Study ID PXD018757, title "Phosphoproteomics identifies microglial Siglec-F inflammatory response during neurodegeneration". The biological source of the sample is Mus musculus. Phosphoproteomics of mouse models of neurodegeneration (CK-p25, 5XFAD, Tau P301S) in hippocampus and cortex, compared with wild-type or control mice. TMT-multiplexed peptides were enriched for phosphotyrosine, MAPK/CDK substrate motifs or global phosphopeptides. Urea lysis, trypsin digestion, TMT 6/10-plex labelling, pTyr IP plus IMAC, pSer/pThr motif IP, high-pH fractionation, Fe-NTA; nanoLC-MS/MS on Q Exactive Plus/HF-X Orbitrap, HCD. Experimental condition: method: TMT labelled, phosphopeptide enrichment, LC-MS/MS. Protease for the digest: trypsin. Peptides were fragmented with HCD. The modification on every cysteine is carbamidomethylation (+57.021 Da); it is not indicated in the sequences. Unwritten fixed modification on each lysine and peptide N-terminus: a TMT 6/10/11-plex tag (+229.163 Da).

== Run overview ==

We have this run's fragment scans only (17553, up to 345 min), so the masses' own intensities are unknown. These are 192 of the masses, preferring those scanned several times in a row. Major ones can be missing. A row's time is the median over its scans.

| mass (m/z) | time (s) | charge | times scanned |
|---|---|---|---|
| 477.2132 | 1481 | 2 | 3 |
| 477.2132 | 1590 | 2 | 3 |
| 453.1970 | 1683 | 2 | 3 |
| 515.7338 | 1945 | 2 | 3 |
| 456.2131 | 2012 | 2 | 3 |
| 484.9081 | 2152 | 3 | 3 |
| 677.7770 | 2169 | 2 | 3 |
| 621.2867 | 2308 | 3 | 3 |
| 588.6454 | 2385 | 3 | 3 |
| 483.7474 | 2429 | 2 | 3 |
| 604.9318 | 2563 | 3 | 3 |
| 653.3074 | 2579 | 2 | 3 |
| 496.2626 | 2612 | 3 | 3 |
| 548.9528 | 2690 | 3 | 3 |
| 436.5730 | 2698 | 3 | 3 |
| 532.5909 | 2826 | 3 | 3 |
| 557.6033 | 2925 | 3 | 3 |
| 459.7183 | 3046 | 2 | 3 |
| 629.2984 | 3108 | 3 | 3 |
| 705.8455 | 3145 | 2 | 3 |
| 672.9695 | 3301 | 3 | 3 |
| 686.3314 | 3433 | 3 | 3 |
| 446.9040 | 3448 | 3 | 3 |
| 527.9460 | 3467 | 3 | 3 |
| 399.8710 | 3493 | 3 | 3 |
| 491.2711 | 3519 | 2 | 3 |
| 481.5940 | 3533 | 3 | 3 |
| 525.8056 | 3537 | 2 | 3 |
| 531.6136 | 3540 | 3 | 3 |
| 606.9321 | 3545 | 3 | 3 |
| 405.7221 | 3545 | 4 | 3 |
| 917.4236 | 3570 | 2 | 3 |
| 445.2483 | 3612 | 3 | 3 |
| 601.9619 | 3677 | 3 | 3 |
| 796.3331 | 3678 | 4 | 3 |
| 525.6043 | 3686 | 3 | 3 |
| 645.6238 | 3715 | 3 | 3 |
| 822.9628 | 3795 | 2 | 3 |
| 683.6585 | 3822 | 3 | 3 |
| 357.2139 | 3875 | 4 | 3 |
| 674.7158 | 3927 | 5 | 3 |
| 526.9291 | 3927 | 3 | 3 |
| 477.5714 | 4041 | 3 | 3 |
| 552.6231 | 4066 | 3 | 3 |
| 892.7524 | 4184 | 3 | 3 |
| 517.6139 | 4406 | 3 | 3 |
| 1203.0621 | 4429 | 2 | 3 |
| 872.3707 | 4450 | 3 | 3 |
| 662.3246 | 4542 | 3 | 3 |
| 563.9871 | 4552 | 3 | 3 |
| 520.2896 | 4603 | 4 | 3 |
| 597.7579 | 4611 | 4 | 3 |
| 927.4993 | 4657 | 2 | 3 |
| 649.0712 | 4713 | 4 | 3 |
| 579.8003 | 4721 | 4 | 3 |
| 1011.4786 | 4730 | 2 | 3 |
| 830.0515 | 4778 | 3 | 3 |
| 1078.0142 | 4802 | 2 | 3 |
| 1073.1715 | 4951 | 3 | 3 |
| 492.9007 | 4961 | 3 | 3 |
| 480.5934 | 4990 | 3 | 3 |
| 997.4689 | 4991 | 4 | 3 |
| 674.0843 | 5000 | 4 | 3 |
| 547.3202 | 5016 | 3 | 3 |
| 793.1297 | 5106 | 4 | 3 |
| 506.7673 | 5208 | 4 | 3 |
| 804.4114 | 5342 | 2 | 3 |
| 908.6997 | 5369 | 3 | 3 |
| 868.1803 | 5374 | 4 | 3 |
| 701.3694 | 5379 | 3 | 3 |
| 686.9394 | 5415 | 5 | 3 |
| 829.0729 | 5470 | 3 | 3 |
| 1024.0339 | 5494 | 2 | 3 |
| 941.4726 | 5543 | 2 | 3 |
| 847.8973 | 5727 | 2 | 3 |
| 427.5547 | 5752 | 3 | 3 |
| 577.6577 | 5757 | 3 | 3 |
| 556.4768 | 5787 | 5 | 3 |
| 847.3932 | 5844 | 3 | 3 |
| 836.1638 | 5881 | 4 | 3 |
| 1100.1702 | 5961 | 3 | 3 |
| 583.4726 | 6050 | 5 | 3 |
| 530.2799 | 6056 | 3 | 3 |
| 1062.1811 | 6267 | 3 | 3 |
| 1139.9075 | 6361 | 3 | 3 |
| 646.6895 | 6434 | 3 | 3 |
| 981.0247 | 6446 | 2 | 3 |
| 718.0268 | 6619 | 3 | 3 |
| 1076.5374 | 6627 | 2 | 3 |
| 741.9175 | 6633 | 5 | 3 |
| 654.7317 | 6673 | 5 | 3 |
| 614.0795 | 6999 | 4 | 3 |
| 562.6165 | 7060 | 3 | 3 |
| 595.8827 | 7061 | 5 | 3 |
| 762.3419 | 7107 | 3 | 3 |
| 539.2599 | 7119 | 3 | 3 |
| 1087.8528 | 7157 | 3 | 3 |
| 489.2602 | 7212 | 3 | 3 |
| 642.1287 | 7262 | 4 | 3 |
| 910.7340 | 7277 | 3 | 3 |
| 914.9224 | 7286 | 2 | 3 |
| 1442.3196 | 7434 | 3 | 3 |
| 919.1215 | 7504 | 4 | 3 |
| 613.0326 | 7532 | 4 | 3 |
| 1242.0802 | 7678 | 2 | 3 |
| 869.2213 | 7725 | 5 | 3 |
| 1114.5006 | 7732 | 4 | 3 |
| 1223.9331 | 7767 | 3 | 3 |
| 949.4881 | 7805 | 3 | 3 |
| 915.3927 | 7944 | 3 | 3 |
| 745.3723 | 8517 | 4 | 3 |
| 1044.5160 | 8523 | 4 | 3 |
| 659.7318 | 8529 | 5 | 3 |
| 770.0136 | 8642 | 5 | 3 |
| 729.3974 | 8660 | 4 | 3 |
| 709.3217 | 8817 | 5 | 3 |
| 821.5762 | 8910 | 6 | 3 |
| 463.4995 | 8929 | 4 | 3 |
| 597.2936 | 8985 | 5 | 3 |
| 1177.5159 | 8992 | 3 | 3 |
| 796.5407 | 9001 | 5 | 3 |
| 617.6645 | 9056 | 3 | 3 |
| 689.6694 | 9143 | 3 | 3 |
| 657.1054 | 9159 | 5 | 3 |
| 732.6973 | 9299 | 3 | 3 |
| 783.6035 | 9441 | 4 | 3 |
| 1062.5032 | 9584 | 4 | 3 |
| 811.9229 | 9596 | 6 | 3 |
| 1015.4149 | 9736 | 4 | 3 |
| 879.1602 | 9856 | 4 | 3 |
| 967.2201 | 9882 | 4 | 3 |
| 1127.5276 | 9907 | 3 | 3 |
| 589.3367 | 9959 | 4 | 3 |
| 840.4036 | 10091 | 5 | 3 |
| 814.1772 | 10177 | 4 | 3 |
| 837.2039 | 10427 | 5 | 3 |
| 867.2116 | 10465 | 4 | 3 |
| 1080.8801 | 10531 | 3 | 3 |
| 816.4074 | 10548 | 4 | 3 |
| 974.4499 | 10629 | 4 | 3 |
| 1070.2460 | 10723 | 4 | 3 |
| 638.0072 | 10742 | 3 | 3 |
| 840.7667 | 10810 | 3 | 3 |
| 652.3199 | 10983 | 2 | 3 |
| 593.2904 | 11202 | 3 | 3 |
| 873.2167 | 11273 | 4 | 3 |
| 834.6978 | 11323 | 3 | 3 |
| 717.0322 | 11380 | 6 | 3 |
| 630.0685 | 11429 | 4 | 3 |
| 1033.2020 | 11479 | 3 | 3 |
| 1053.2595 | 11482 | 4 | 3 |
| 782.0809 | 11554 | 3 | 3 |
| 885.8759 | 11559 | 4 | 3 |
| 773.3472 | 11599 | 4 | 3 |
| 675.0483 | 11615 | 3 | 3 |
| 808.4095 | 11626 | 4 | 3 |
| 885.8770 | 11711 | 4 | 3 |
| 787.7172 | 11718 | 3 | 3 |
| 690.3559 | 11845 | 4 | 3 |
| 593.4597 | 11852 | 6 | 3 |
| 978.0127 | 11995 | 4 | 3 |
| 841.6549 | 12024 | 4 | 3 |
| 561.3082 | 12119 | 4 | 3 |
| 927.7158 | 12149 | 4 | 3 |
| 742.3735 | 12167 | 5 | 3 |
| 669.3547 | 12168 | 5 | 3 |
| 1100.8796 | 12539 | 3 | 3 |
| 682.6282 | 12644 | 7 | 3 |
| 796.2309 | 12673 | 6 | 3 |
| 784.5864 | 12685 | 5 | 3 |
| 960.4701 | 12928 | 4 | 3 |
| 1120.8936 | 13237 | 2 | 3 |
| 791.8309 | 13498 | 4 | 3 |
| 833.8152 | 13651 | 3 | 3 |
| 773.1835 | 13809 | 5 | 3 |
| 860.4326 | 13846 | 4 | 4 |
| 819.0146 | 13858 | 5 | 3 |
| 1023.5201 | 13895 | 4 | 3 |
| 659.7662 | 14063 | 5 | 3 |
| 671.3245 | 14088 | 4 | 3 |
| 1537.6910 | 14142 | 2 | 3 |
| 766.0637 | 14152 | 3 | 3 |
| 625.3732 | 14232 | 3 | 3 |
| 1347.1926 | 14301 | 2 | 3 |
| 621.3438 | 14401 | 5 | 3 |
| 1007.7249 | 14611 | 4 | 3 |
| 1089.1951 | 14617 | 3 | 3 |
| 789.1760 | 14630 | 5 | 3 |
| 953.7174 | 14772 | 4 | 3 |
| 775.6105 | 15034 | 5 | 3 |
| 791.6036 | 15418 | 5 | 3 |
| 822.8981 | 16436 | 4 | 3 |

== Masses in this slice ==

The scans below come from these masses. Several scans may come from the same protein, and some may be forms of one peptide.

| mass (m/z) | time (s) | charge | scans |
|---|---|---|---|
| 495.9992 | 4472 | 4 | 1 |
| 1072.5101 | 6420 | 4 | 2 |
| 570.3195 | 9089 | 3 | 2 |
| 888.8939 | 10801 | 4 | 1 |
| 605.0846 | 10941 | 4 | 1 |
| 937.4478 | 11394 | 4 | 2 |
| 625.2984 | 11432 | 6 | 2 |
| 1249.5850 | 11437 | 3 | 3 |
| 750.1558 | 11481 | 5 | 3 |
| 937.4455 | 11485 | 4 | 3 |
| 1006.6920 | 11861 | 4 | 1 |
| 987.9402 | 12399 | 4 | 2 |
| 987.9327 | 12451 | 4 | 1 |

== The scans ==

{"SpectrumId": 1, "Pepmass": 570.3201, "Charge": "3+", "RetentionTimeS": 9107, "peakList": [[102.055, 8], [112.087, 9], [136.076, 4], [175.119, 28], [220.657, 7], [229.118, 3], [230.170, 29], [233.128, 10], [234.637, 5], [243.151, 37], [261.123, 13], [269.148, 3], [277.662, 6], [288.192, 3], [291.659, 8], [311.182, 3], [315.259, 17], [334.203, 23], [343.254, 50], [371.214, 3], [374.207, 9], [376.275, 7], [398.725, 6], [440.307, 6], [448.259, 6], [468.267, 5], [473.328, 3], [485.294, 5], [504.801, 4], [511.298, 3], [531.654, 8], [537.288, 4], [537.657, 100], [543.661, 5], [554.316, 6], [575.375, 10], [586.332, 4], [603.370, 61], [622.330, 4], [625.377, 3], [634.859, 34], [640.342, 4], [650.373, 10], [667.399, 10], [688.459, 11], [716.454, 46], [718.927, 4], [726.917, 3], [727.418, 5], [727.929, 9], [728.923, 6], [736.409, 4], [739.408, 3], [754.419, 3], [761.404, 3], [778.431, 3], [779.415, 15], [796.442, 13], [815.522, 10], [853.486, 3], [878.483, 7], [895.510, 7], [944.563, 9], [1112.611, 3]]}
Possible identities:
- LPYLVELS(ph)PGRR (confidence 0.99)
From: Afadin (Afdn, Q9QZQ1)
Marked peaks: 537.657 [precursor-H3PO4^3], 603.370 [b3], 343.254 [b1], 716.454 [b4], 243.151 [y4^2], 634.859 [y11-H3PO4^2], 230.170 [whole tag], 175.119 [y1], 334.203 [y6-H3PO4^2], 315.259 [a1], 261.123 [PY internal], 796.442 [y7-H3PO4], 688.459 [a4], 667.399 [y6-H3PO4], 233.128 [PY-CO internal], 575.375 [a3], 815.522 [b5], 112.087 [R-NH3 immonium], 944.563 [b6], 374.207 [PYL internal], 102.055 [E immonium], 895.510 [y8-H3PO4], 277.662 [y5-H3PO4^2], 440.307 [b2], 554.316 [y5-H3PO4], 448.259 [y8-H3PO4^2], 398.725 [y7-H3PO4^2], 468.267 [y4-NH3], 485.294 [y4], 234.637 [y4-NH3^2], 586.332 [y10-H3PO4^2], 504.801 [y9-H3PO4^2], 136.076 [Y immonium], 718.927 [b11-H3PO4^2], 371.214 [y3-NH3], 229.118 [VE internal], 311.182 [PGR internal]

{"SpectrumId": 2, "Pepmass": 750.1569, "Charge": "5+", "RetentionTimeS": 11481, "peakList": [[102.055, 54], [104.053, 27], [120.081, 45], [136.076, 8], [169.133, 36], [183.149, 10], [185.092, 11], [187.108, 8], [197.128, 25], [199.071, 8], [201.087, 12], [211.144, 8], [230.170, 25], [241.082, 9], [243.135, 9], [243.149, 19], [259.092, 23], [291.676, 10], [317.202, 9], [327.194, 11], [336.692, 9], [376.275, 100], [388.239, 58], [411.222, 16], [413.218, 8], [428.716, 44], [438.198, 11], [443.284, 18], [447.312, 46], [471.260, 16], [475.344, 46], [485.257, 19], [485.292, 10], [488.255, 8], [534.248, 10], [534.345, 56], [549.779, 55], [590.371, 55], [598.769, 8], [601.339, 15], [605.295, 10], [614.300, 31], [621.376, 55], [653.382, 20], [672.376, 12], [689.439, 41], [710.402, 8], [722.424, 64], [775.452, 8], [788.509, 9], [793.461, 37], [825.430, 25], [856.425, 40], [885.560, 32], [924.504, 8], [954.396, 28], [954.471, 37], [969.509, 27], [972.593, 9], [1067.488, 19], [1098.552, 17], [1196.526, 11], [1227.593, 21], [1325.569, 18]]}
Possible identities:
- SAPPAGDEPLAETES(ph)ES(ph)EAELAGFSPVVDVK (confidence 0.25)
- SAPPAGDEPLAET(ph)ES(ph)ESEAELAGFSPVVDVK (confidence 0.20)
- SAPPAGDEPLAET(ph)ESES(ph)EAELAGFSPVVDVK (confidence 0.20)
- SAPPAGDEPLAETESES(ph)EAELAGFS(ph)PVVDVK (confidence 0.10)
These differ only in where the modification sits.
From: Reticulophagy regulator 2 (Retreg2, Q6NS82), if the peptide is right
Marked peaks (best match): 376.275 [y1], 388.239 [b2], 590.371 [y3], 102.055 [E immonium], 475.344 [y2], 120.081 [F immonium], 689.439 [y4], 954.471 [b8], 885.560 [y6], 825.430 [b7], 230.170 [whole tag], 653.382 [b5], 443.284 [y6^2], 411.222 [EPLA internal], 438.198 [PPAGD internal], 485.292 [b3], 788.509 [y5], 972.593 [y7], 317.202 [b1], 710.402 [b6]

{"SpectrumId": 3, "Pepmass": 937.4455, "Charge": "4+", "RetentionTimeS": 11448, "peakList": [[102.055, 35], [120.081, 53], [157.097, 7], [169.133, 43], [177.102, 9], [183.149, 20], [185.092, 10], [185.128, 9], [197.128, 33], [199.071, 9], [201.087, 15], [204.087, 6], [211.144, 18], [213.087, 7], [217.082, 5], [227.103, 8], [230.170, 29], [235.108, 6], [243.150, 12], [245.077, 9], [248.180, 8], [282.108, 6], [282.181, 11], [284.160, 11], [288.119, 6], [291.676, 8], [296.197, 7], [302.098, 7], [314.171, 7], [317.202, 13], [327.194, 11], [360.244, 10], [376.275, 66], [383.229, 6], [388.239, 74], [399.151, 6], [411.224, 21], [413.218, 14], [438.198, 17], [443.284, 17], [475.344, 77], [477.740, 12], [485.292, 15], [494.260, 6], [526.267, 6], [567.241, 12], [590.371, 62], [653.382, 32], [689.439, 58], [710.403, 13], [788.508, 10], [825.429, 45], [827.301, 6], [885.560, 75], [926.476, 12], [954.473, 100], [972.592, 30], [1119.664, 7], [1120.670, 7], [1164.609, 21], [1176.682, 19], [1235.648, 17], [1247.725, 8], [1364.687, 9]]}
Possible identities:
- SAPPAGDEPLAETES(ph)ES(ph)EAELAGFSPVVDVK (confidence 0.45)
- SAPPAGDEPLAET(ph)ES(ph)ESEAELAGFSPVVDVK (confidence 0.25)
- SAPPAGDEPLAET(ph)ESES(ph)EAELAGFSPVVDVK (confidence 0.25)
These differ only in where the modification sits.
From: Reticulophagy regulator 2 (Retreg2, Q6NS82)
Marked peaks (best match): 954.473 [b8], 475.344 [y2], 885.560 [y6], 388.239 [b2], 376.275 [y1], 590.371 [y3], 689.439 [y4], 120.081 [F immonium], 825.429 [b7], 169.133 [PV-CO internal], 102.055 [E immonium], 197.128 [PV internal], 653.382 [b5], 972.592 [y7], 230.170 [whole tag], 411.224 [EPLA internal], 1164.609 [b10], 183.149 [PL-CO internal], 1176.682 [y9], 211.144 [PL internal], 443.284 [y6^2], 1235.648 [b11], 438.198 [PPAGD internal], 201.087 [AE internal], 485.292 [b3], 317.202 [b1], 710.403 [b6], 567.241 [PPAGDE internal], 926.476 [a8], 282.181 [PLA internal], 284.160 [SPV internal], 788.508 [y5], 360.244 [a2], 185.092 [SP internal], 245.077 [DE internal], 1364.687 [b12], 185.128 [LA internal], 227.103 [EP internal], 1247.725 [y10], 314.171 [LAE internal], 1120.670 [y8 13C], 1119.664 [y8], 157.097 [SP-CO internal], 296.197 [PVV internal], 302.098 [GDE internal], 383.229 [SPVV internal], 399.151 [GDEP internal], 235.108 [FS internal], 217.082 [DE-CO internal]

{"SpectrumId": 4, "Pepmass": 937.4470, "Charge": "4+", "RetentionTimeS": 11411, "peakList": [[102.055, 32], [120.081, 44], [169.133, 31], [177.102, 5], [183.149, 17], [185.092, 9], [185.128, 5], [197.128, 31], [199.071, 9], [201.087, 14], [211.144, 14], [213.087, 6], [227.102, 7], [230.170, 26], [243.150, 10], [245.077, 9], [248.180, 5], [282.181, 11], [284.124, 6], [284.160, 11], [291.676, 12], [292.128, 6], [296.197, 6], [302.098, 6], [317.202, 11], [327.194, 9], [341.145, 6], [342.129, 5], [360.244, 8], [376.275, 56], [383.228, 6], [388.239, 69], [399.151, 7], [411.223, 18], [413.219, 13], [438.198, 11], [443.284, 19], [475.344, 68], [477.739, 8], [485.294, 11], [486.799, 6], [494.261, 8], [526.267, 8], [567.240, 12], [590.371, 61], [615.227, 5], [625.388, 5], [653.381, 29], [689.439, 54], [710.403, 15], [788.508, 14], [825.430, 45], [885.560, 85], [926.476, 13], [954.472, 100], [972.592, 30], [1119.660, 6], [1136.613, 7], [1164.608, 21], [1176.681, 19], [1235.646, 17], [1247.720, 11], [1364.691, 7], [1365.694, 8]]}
Possible identities:
- SAPPAGDEPLAETES(ph)ES(ph)EAELAGFSPVVDVK (confidence 0.45)
- SAPPAGDEPLAET(ph)ES(ph)ESEAELAGFSPVVDVK (confidence 0.25)
- SAPPAGDEPLAET(ph)ESES(ph)EAELAGFSPVVDVK (confidence 0.25)
These differ only in where the modification sits.
From: Reticulophagy regulator 2 (Retreg2, Q6NS82)
Marked peaks (best match): 954.472 [b8], 885.560 [y6], 388.239 [b2], 475.344 [y2], 590.371 [y3], 376.275 [y1], 689.439 [y4], 825.430 [b7], 120.081 [F immonium], 102.055 [E immonium], 197.128 [PV internal], 169.133 [PV-CO internal], 972.592 [y7], 653.381 [b5], 230.170 [whole tag], 1164.608 [b10], 1176.681 [y9], 443.284 [y6^2], 411.223 [EPLA internal], 1235.646 [b11], 183.149 [PL-CO internal], 710.403 [b6], 211.144 [PL internal], 201.087 [AE internal], 788.508 [y5], 926.476 [a8], 567.240 [PPAGDE internal], 284.160 [SPV internal], 317.202 [b1], 438.198 [PPAGD internal], 1247.720 [y10], 485.294 [b3], 282.181 [PLA internal], 185.092 [SP internal], 245.077 [DE internal], 360.244 [a2], 1365.694 [b12 13C], 1364.691 [b12], 1136.613 [a10], 227.102 [EP internal], 399.151 [GDEP internal], 302.098 [GDE internal], 292.128 [GFS internal], 296.197 [PVV internal], 341.145 [PAGD internal], 1119.660 [y8], 383.228 [SPVV internal], 486.799 [y7^2], 625.388 [a5], 342.129 [DEP internal], 185.128 [LA internal]

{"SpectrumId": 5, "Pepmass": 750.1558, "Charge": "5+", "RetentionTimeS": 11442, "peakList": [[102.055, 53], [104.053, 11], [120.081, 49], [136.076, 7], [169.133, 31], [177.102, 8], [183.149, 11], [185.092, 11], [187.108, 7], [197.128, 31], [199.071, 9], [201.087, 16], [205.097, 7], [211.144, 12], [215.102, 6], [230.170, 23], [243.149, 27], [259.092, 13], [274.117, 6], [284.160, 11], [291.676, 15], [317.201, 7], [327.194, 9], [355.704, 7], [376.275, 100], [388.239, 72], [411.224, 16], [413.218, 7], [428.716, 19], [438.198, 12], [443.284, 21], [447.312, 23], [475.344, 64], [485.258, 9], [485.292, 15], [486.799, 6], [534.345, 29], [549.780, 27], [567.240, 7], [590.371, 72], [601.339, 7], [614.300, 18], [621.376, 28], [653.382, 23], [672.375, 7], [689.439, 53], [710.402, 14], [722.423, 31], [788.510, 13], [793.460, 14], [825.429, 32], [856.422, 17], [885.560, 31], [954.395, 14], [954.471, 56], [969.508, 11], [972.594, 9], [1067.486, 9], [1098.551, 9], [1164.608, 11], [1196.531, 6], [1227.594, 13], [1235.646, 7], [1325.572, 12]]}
Possible identities:
- SAPPAGDEPLAETES(ph)ES(ph)EAELAGFSPVVDVK (confidence 0.35)
- SAPPAGDEPLAET(ph)ES(ph)ESEAELAGFSPVVDVK (confidence 0.30)
- SAPPAGDEPLAET(ph)ESES(ph)EAELAGFSPVVDVK (confidence 0.30)
These differ only in where the modification sits.
From: Reticulophagy regulator 2 (Retreg2, Q6NS82)
Marked peaks (best match): 376.275 [y1], 388.239 [b2], 590.371 [y3], 475.344 [y2], 954.471 [b8], 689.439 [y4], 102.055 [E immonium], 120.081 [F immonium], 825.429 [b7], 885.560 [y6], 169.133 [PV-CO internal], 197.128 [PV internal], 653.382 [b5], 230.170 [whole tag], 443.284 [y6^2], 201.087 [AE internal], 411.224 [EPLA internal], 485.292 [b3], 710.402 [b6], 788.510 [y5], 438.198 [PPAGD internal], 211.144 [PL internal], 284.160 [SPV internal], 183.149 [PL-CO internal], 1164.608 [b10], 185.092 [SP internal], 972.594 [y7], 177.102 [GF-CO internal], 567.240 [PPAGDE internal], 1235.646 [b11], 317.201 [b1], 205.097 [GF internal], 187.108 [VD-CO internal], 215.102 [VD internal], 486.799 [y7^2]

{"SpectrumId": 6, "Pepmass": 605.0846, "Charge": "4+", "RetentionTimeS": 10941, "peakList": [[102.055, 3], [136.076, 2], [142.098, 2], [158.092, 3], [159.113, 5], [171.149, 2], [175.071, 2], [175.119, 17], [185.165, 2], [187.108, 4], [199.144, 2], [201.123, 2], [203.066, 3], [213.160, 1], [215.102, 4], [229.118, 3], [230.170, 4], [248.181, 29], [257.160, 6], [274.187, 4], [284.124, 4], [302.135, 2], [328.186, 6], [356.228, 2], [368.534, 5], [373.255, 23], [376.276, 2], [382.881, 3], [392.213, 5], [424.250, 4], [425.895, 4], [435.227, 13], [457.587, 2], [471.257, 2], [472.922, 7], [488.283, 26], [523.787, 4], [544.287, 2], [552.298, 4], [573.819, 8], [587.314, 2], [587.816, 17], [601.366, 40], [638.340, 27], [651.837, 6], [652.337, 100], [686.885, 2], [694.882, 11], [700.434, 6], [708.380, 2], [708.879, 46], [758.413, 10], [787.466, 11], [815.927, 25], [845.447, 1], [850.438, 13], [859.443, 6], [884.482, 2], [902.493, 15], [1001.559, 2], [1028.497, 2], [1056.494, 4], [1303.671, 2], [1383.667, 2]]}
Possible identities: no peptide assigned

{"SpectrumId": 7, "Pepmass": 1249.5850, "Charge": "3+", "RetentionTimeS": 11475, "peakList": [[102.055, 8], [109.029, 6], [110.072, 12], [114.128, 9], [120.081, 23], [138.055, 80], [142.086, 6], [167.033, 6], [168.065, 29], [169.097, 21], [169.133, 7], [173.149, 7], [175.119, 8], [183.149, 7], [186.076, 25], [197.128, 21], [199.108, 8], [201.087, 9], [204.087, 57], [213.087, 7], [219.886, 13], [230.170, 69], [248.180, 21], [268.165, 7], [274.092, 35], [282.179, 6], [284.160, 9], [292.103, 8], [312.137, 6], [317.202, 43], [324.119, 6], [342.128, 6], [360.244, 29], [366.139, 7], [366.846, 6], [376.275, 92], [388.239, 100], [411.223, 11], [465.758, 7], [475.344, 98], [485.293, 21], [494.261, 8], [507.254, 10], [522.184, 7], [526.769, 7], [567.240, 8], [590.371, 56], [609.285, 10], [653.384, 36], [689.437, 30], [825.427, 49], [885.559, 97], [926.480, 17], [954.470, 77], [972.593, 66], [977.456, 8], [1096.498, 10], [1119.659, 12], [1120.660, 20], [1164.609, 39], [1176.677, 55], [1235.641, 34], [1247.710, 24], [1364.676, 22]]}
Possible identities:
- SAPPAGDEPLAETES(ph)ES(ph)EAELAGFSPVVDVK (confidence 0.55)
- SAPPAGDEPLAET(ph)ES(ph)ESEAELAGFSPVVDVK (confidence 0.20)
- SAPPAGDEPLAET(ph)ESES(ph)EAELAGFSPVVDVK (confidence 0.20)
These differ only in where the modification sits.
From: Reticulophagy regulator 2 (Retreg2, Q6NS82)
Marked peaks (best match): 388.239 [b2], 475.344 [y2], 885.559 [y6], 376.275 [y1], 954.470 [b8], 230.170 [whole tag], 972.593 [y7], 590.371 [y3], 1176.677 [y9], 825.427 [b7], 317.202 [b1], 1164.609 [b10], 653.384 [b5], 1235.641 [b11], 689.437 [y4], 360.244 [a2], 1247.710 [y10], 120.081 [F immonium], 1364.676 [b12], 485.293 [b3], 169.097 [AP internal], 197.128 [PV internal], 926.480 [a8], 1119.659 [y8], 411.223 [EPLA internal], 284.160 [SPV internal], 201.087 [AE internal], 567.240 [PPAGDE internal], 102.055 [E immonium], 169.133 [PV-CO internal], 282.179 [PLA internal], 342.128 [DEP internal], 324.119 [DEP-H2O internal]

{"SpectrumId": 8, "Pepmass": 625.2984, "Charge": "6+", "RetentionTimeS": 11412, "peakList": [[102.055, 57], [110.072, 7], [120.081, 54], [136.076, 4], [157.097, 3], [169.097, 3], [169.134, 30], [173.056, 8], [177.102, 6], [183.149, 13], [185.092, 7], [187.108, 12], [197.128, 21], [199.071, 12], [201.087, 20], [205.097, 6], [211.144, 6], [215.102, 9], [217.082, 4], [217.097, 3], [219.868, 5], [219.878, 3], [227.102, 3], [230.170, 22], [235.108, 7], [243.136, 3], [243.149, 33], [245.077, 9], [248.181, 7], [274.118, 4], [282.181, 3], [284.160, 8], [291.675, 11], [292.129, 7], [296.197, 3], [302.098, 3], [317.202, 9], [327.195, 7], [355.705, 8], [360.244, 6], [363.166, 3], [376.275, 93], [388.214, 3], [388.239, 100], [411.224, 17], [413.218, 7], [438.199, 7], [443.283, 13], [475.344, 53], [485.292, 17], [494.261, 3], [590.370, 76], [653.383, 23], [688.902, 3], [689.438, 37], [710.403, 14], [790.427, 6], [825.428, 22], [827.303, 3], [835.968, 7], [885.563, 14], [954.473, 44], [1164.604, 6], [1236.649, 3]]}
Possible identities:
- SAPPAGDEPLAETESES(ph)EAELAGFS(ph)PVVDVK (confidence 0.30)
- SAPPAGDEPLAETES(ph)ESEAELAGFS(ph)PVVDVK (confidence 0.30)
- SAPPAGDEPLAET(ph)ESESEAELAGFS(ph)PVVDVK (confidence 0.20)
- SAPPAGDEPLAETES(ph)ES(ph)EAELAGFSPVVDVK (confidence 0.05)
These differ only in where the modification sits.
From: Reticulophagy regulator 2 (Retreg2, Q6NS82), if the peptide is right
Marked peaks (best match): 388.239 [b2], 376.275 [y1], 590.370 [y3], 102.055 [E immonium], 120.081 [F immonium], 475.344 [y2], 954.473 [b8], 689.438 [y4], 169.134 [PV-CO internal], 653.383 [b5], 825.428 [b7], 230.170 [whole tag], 197.128 [PV internal], 201.087 [AE internal], 411.224 [EPLA internal], 485.292 [b3], 885.563 [y6], 710.403 [b6], 183.149 [PL-CO internal], 443.283 [y6^2], 187.108 [VD-CO internal], 199.071 [ES-H2O internal], 317.202 [b1], 245.077 [DE internal], 215.102 [VD internal], 173.056 [GD internal], 438.199 [PPAGD internal], 205.097 [GF internal], 211.144 [PL internal], 177.102 [GF-CO internal], 360.244 [a2], 1164.604 [b10], 217.082 [ES internal], 282.181 [PLA internal], 296.197 [PVV internal], 227.102 [EP internal], 243.136 [EL internal], 169.097 [AP internal], 302.098 [GDE internal]

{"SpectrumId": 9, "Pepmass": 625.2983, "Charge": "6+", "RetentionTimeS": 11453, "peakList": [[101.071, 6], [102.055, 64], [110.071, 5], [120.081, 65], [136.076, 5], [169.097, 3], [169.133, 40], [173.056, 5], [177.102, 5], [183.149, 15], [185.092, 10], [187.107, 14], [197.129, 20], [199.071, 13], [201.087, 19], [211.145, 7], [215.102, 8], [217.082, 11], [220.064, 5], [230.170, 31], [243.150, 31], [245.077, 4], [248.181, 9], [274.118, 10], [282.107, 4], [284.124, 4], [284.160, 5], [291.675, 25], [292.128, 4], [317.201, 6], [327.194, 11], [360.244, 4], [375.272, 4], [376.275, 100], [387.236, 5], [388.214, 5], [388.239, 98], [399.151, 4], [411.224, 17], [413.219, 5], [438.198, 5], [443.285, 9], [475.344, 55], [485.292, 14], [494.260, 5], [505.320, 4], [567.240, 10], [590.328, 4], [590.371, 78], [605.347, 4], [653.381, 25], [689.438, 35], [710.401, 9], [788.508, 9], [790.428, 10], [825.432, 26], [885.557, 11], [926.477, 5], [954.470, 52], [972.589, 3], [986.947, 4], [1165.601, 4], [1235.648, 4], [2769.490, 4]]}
Possible identities:
- SAPPAGDEPLAETES(ph)ES(ph)EAELAGFSPVVDVK (confidence 0.30)
- SAPPAGDEPLAET(ph)ES(ph)ESEAELAGFSPVVDVK (confidence 0.25)
- SAPPAGDEPLAET(ph)ESES(ph)EAELAGFSPVVDVK (confidence 0.25)
- SAPPAGDEPLAETESES(ph)EAELAGFS(ph)PVVDVK (confidence 0.05)
These differ only in where the modification sits.
From: Reticulophagy regulator 2 (Retreg2, Q6NS82)
Marked peaks (best match): 376.275 [y1], 388.239 [b2], 590.371 [y3], 120.081 [F immonium], 102.055 [E immonium], 475.344 [y2], 954.470 [b8], 169.133 [PV-CO internal], 689.438 [y4], 230.170 [whole tag], 825.432 [b7], 653.381 [b5], 197.129 [PV internal], 201.087 [AE internal], 411.224 [EPLA internal], 183.149 [PL-CO internal], 187.107 [VD-CO internal], 485.292 [b3], 885.557 [y6], 217.082 [DE-CO internal], 185.092 [SP internal], 274.118 [GFS-H2O internal], 567.240 [PPAGDE internal], 788.508 [y5], 443.285 [y6^2], 710.401 [b6], 215.102 [VD internal], 211.145 [PL internal], 317.201 [b1], 438.198 [PPAGD internal], 284.160 [SPV internal], 926.477 [a8], 173.056 [GD internal], 399.151 [GDEP internal], 360.244 [a2], 292.128 [GFS internal], 245.077 [DE internal], 1235.648 [b11], 972.589 [y7], 169.097 [AP internal]

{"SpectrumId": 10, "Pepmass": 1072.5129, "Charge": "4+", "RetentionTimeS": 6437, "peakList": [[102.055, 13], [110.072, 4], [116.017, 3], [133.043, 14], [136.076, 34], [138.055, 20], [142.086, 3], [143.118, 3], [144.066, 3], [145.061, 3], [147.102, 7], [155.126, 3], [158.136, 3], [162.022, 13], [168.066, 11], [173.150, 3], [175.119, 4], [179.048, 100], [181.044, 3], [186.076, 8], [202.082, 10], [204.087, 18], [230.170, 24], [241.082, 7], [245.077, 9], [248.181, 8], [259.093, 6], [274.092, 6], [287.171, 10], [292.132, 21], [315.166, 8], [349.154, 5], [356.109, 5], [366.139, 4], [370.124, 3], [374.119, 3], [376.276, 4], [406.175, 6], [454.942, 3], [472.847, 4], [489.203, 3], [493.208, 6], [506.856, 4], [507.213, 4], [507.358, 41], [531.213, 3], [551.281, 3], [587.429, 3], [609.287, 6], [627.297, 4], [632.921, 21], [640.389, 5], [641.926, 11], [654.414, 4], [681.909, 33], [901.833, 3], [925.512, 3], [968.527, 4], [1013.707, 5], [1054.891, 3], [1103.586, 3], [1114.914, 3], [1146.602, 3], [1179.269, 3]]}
Possible identities:
- KKS(ph)PAT(ph)PQAKPDGAAGM(ox)AAEEEEDEYSGGLC (confidence 0.70)
- KKS(ph)PATPQAKPDGAAGM(ox)AAEEEEDEY(ph)SGGLC (confidence 0.20)
These differ only in where the modification sits.
From: Gamma-soluble NSF attachment protein (Napg, Q9CWZ7)
Marked peaks (best match): 179.048 [y1], 507.358 [b3-H3PO4^2], 136.076 [Y immonium], 681.909 [b6-H3PO4^2], 230.170 [whole tag], 292.132 [y2], 133.043 [C(cam) immonium], 102.055 [E immonium], 202.082 [SGG internal], 245.077 [ED internal], 315.166 [SGGL internal], 241.082 [EE-H2O internal], 493.208 [y5], 259.093 [EE internal], 406.175 [y4], 356.109 [EED-H2O internal], 1013.707 [b3-H3PO4], 640.389 [b5^2], 349.154 [y3], 472.847 [b2^2], 654.414 [PQAK internal], 145.061 [SG internal], 374.119 [EED internal], 587.429 [b1]

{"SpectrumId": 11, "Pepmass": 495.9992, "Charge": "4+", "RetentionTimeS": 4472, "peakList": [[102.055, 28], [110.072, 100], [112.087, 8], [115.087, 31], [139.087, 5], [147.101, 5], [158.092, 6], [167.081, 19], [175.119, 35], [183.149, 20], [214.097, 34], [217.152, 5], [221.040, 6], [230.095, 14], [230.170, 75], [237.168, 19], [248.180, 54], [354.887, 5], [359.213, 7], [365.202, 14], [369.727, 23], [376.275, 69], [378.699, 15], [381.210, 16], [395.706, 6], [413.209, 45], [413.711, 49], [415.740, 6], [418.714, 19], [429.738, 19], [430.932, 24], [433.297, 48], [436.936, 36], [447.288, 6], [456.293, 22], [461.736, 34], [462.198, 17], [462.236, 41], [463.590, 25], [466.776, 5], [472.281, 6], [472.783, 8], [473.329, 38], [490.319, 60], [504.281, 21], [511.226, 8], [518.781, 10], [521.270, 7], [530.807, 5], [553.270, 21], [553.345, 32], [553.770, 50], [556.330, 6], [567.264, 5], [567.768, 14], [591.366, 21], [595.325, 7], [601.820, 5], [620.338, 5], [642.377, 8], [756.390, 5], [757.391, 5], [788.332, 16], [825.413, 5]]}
Possible identities:
- EM(ox)LHS(ph)PLPCTGGK (confidence 0.99)
From: NAD(+) hydrolase SARM1 (Sarm1, Q6PDS3)
Marked peaks: 110.072 [H immonium], 230.170 [whole tag], 376.275 [y1], 490.319 [y3], 433.297 [y2], 413.209 [b5-H3PO4^2], 461.736 [b6-H3PO4^2], 102.055 [E immonium], 591.366 [y4], 462.198 [b5^2], 378.699 [b4^2], 359.213 [b1], 567.264 [b7^2], 825.413 [b5-H3PO4], 756.390 [b4], 217.152 [y2^2]

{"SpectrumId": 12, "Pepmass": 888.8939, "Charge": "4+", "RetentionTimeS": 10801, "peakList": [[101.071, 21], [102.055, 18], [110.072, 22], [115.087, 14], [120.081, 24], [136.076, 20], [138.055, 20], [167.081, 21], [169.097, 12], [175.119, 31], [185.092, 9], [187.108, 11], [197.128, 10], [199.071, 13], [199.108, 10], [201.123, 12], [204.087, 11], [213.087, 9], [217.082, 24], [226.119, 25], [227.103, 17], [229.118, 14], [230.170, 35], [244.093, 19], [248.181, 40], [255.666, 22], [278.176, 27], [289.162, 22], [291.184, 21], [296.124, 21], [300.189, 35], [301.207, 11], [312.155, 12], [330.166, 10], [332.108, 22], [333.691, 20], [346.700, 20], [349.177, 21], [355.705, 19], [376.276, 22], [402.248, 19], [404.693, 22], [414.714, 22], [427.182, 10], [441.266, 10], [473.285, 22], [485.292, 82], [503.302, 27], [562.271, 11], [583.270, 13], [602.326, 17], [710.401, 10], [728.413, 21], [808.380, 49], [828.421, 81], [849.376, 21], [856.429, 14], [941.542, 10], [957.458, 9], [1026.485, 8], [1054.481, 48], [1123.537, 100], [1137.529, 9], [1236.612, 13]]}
Possible identities:
- ATT(ph)PQLTDVS(ph)EDLDQQSLPS(ph)EPEEALNR (confidence 0.55)
- AT(ph)TPQLTDVS(ph)EDLDQQSLPS(ph)EPEEALNR (confidence 0.20)
- ATT(ph)PQLT(ph)DVSEDLDQQSLPS(ph)EPEEALNR (confidence 0.15)
- AT(ph)TPQLT(ph)DVSEDLDQQSLPS(ph)EPEEALNR (confidence 0.05)
These differ only in where the modification sits.
From: Reticulophagy regulator 2 (Retreg2, Q6NS82)
Marked peaks (best match): 1123.537 [y10-H3PO4], 485.292 [b3-H3PO4], 828.421 [y7], 808.380 [b5], 230.170 [whole tag], 175.119 [y1], 473.285 [y4], 289.162 [y2], 414.714 [y7^2], 101.071 [Q immonium], 102.055 [E immonium], 602.326 [y5], 1236.612 [b9], 583.270 [b3], 312.155 [LTD-H2O internal], 301.207 [b1], 562.271 [y10-H3PO4^2], 427.182 [PEEA internal], 330.166 [LTD internal], 710.401 [b5-H3PO4], 957.458 [y8], 1137.529 [b8], 1026.485 [y9-H3PO4]

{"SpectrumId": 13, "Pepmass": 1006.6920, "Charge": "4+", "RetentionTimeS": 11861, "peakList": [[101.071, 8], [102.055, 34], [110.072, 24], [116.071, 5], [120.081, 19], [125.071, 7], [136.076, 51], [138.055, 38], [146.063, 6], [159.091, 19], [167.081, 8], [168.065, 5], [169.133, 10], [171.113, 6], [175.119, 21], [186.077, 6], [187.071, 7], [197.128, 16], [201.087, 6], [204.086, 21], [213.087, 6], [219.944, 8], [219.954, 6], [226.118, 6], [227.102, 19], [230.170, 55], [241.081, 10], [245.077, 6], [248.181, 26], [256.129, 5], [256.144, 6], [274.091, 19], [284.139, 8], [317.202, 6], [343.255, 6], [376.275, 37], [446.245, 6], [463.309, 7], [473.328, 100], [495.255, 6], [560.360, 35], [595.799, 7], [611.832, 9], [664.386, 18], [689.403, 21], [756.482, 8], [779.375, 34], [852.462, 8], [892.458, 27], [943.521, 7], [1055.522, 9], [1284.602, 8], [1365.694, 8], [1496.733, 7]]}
Possible identities:
- SEGFELYNNSAQNGS(ph)PES(ph)PQMPWTEYSEPK via the M+2 peak (confidence 0.25)
- SEGFELYNN(deam)S(ph)AQNGS(ph)PESPQMPWTEYSEPK via the M+1 peak (confidence 0.15)
- SEGFELYNNS(ph)AQN(deam)GS(ph)PESPQMPWTEYSEPK via the M+1 peak (confidence 0.10)
- SEGFELYN(deam)NS(ph)AQNGS(ph)PESPQMPWTEYSEPK via the M+1 peak (confidence 0.10)
From: Afadin (Afdn, Q9QZQ1), if the peptide is right
Marked peaks (best match): 473.328 [y2], 230.170 [whole tag], 136.076 [Y immonium], 376.275 [y1], 102.055 [E immonium], 779.375 [b5], 892.458 [b6], 689.403 [y4], 159.091 [W immonium], 227.102 [PE internal], 120.081 [F immonium], 1055.522 [b7], 852.462 [y5], 284.139 [PW internal], 1365.694 [y9], 101.071 [Q immonium], 187.071 [EG internal], 1496.733 [y10], 226.118 [PQ internal], 446.245 [b2], 317.202 [b1], 256.144 [PW-CO internal]

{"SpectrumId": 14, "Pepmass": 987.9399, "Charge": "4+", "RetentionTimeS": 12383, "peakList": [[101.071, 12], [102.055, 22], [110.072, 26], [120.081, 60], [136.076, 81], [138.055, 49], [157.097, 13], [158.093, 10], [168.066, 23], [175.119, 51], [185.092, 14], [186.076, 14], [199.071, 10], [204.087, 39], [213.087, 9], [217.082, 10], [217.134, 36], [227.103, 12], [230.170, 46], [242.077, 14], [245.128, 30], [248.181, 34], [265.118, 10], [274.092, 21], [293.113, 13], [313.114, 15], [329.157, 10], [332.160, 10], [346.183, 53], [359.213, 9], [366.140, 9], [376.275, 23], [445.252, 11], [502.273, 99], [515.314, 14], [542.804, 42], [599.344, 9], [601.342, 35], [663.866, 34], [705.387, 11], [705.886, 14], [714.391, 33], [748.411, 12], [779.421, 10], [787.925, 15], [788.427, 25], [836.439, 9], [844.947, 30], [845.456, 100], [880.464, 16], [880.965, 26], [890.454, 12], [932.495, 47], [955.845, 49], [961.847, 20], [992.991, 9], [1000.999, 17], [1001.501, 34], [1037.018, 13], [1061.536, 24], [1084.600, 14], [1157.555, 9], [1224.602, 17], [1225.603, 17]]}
Possible identities:
- ERPPFIDLETFNAGS(ph)DAGSDS(ph)EYESPFVGVGNR (confidence 0.45)
- ERPPFIDLETFNAGS(ph)DAGS(ph)DSEYESPFVGVGNR (confidence 0.45)
- ERPPFIDLETFNAGSDAGS(ph)DS(ph)EYESPFVGVGNR (confidence 0.05)
These differ only in where the modification sits.
From: Zinc transporter ZIP3 (Slc39a3, Q99K24)
Marked peaks (best match): 845.456 [y8], 502.273 [y5], 136.076 [Y immonium], 120.081 [F immonium], 346.183 [y3], 175.119 [y1], 932.495 [y9], 230.170 [whole tag], 542.804 [b7^2], 217.134 [PF-CO internal], 601.342 [y6], 663.866 [b9^2], 1001.501 [b16-H3PO4^2 13C], 714.391 [b10^2], 844.947 [b12^2], 245.128 [PF internal], 880.965 [b13^2 13C], 788.427 [b11^2 13C], 1061.536 [y10], 102.055 [E immonium], 1000.999 [b16-H3PO4^2], 1225.603 [y11 13C], 1224.602 [y11], 880.464 [b13^2], 787.925 [b11^2], 515.314 [b2], 185.092 [SP internal], 705.886 [b10-H2O^2 13C], 1084.600 [b7], 157.097 [VG internal], 293.113 [EY internal], 748.411 [y7], 705.387 [b10-H2O^2], 445.252 [y4], 199.071 [ES-H2O internal], 332.160 [SPF internal], 265.118 [EY-CO internal], 329.157 [y3-NH3], 158.093 [y1-NH3], 217.082 [ES internal], 599.344 [b8^2], 836.439 [b12-NH3^2], 359.213 [b1]

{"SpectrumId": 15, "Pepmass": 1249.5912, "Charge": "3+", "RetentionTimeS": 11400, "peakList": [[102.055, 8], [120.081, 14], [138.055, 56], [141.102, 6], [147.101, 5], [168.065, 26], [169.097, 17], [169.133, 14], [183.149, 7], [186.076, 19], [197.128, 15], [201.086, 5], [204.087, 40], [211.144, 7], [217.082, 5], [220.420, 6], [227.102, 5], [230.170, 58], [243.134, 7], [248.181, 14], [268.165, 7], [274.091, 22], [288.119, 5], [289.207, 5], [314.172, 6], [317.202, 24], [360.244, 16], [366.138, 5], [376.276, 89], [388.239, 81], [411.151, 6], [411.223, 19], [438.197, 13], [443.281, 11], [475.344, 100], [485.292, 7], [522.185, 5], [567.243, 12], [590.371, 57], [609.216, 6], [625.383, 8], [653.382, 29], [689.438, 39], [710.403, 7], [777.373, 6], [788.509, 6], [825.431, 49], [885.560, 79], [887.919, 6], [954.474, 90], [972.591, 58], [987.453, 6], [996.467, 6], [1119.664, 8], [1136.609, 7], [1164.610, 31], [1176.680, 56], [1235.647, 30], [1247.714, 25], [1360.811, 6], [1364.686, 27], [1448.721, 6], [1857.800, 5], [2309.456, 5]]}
Possible identities:
- SAPPAGDEPLAETES(ph)ES(ph)EAELAGFSPVVDVK (confidence 0.60)
- SAPPAGDEPLAET(ph)ES(ph)ESEAELAGFSPVVDVK (confidence 0.20)
- SAPPAGDEPLAET(ph)ESES(ph)EAELAGFSPVVDVK (confidence 0.20)
These differ only in where the modification sits.
From: Reticulophagy regulator 2 (Retreg2, Q6NS82)
Marked peaks (best match): 475.344 [y2], 954.474 [b8], 376.276 [y1], 388.239 [b2], 885.560 [y6], 972.591 [y7], 230.170 [whole tag], 590.371 [y3], 1176.680 [y9], 825.431 [b7], 689.438 [y4], 1164.610 [b10], 1235.647 [b11], 653.382 [b5], 1364.686 [b12], 1247.714 [y10], 317.202 [b1], 411.223 [EPLA internal], 169.097 [AP internal], 360.244 [a2], 197.128 [PV internal], 120.081 [F immonium], 169.133 [PV-CO internal], 438.197 [PPAGD internal], 567.243 [PPAGDE internal], 443.281 [y6^2], 102.055 [E immonium], 625.383 [a5], 1119.664 [y8], 1136.609 [a10], 485.292 [b3], 211.144 [PL internal], 710.403 [b6], 183.149 [PL-CO internal], 243.134 [EL internal], 788.509 [y5], 141.102 [AP-CO internal], 314.172 [LAE internal], 1360.811 [y11], 289.207 [a1], 201.086 [AE internal], 227.102 [EP internal]

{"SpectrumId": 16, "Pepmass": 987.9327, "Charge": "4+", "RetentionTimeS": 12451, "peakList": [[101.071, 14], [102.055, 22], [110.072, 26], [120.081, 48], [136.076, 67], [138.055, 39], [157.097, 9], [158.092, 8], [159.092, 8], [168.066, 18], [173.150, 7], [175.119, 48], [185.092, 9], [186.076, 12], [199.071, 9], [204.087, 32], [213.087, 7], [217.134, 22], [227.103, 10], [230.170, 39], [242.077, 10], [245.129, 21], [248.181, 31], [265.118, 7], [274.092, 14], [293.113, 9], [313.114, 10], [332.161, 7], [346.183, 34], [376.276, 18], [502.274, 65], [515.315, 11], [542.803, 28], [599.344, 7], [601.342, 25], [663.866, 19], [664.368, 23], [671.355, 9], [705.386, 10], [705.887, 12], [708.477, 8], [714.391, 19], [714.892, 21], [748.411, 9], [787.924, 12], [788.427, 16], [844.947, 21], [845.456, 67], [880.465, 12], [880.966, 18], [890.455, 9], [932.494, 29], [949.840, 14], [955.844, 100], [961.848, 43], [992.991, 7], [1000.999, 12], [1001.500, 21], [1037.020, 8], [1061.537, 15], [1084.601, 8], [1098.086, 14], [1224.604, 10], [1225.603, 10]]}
Possible identities:
- ERPPFIDLETFNAGS(ph)DAGS(ph)DSEYESPFVGVGNR (confidence 0.50)
- ERPPFIDLETFNAGS(ph)DAGSDS(ph)EYESPFVGVGNR (confidence 0.40)
- ERPPFIDLETFNAGSDAGS(ph)DS(ph)EYESPFVGVGNR (confidence 0.05)
These differ only in where the modification sits.
From: Zinc transporter ZIP3 (Slc39a3, Q99K24)
Marked peaks (best match): 136.076 [Y immonium], 845.456 [y8], 502.274 [y5], 175.119 [y1], 120.081 [F immonium], 230.170 [whole tag], 346.183 [y3], 932.494 [y9], 542.803 [b7^2], 601.342 [y6], 664.368 [b9^2 13C], 217.134 [PF-CO internal], 102.055 [E immonium], 1001.500 [b16-H3PO4^2 13C], 844.947 [b12^2], 714.892 [b10^2 13C], 245.129 [PF internal], 663.866 [b9^2], 714.391 [b10^2], 880.966 [b13^2 13C], 788.427 [b11^2 13C], 1061.537 [y10], 705.887 [b10-H2O^2 13C], 787.924 [b11^2], 880.465 [b13^2], 1000.999 [b16-H3PO4^2], 515.315 [b2], 1225.603 [y11 13C], 705.386 [b10-H2O^2], 1224.604 [y11], 748.411 [y7], 293.113 [EY internal], 185.092 [SP internal], 157.097 [VG internal], 1084.601 [b7], 158.092 [y1-NH3], 599.344 [b8^2], 265.118 [EY-CO internal], 332.161 [SPF internal]

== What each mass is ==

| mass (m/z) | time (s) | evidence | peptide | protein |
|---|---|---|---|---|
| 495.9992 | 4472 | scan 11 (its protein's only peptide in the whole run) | EM(ox)LHS(ph)PLPCTGGK | Sarm1 (rests on one peptide) |
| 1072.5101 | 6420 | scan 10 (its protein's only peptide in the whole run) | KKS(ph)PAT(ph)PQAKPDGAAGM(ox)AAEEEEDEYSGGLC (site uncertain) | Napg (rests on one peptide) |
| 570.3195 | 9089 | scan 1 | LPYLVELS(ph)PGRR | Afdn |
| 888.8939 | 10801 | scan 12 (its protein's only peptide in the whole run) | ATT(ph)PQLTDVS(ph)EDLDQQSLPS(ph)EPEEALNR (site uncertain) | Retreg2 (rests on one peptide) |
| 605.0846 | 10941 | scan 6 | not assigned | - |
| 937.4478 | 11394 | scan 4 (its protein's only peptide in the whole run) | SAPPAGDEPLAETES(ph)ES(ph)EAELAGFSPVVDVK (site uncertain) | Retreg2 (rests on one peptide) |
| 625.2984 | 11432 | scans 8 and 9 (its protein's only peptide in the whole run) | SAPPAGDEPLAETESES(ph)EAELAGFS(ph)PVVDVK (only a guess) | Retreg2, if the peptide is right (rests on one peptide) |
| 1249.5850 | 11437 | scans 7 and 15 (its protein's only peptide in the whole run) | SAPPAGDEPLAETES(ph)ES(ph)EAELAGFSPVVDVK (site uncertain) | Retreg2 (rests on one peptide) |
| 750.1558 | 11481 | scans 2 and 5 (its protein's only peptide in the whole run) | SAPPAGDEPLAETES(ph)ES(ph)EAELAGFSPVVDVK (site uncertain) | Retreg2 (rests on one peptide) |
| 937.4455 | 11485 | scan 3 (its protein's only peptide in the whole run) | SAPPAGDEPLAETES(ph)ES(ph)EAELAGFSPVVDVK (site uncertain) | Retreg2 (rests on one peptide) |
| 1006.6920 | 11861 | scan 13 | SEGFELYNNSAQNGS(ph)PES(ph)PQMPWTEYSEPK via the M+2 peak (only a guess) | Afdn, if the peptide is right |
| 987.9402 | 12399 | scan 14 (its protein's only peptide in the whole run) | ERPPFIDLETFNAGS(ph)DAGSDS(ph)EYESPFVGVGNR (site uncertain) | Slc39a3 (rests on one peptide) |
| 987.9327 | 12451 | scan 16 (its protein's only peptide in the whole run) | ERPPFIDLETFNAGS(ph)DAGS(ph)DSEYESPFVGVGNR (site uncertain) | Slc39a3 (rests on one peptide) |

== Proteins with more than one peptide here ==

- Scans 3, 4, 5, 7, 9, 12 and 15: 2 peptides of Reticulophagy regulator 2 (Retreg2, Q6NS82). These scans cover residues 262-292 and 323-350 of its 541 residues. Scans 2 and 8 may belong here too.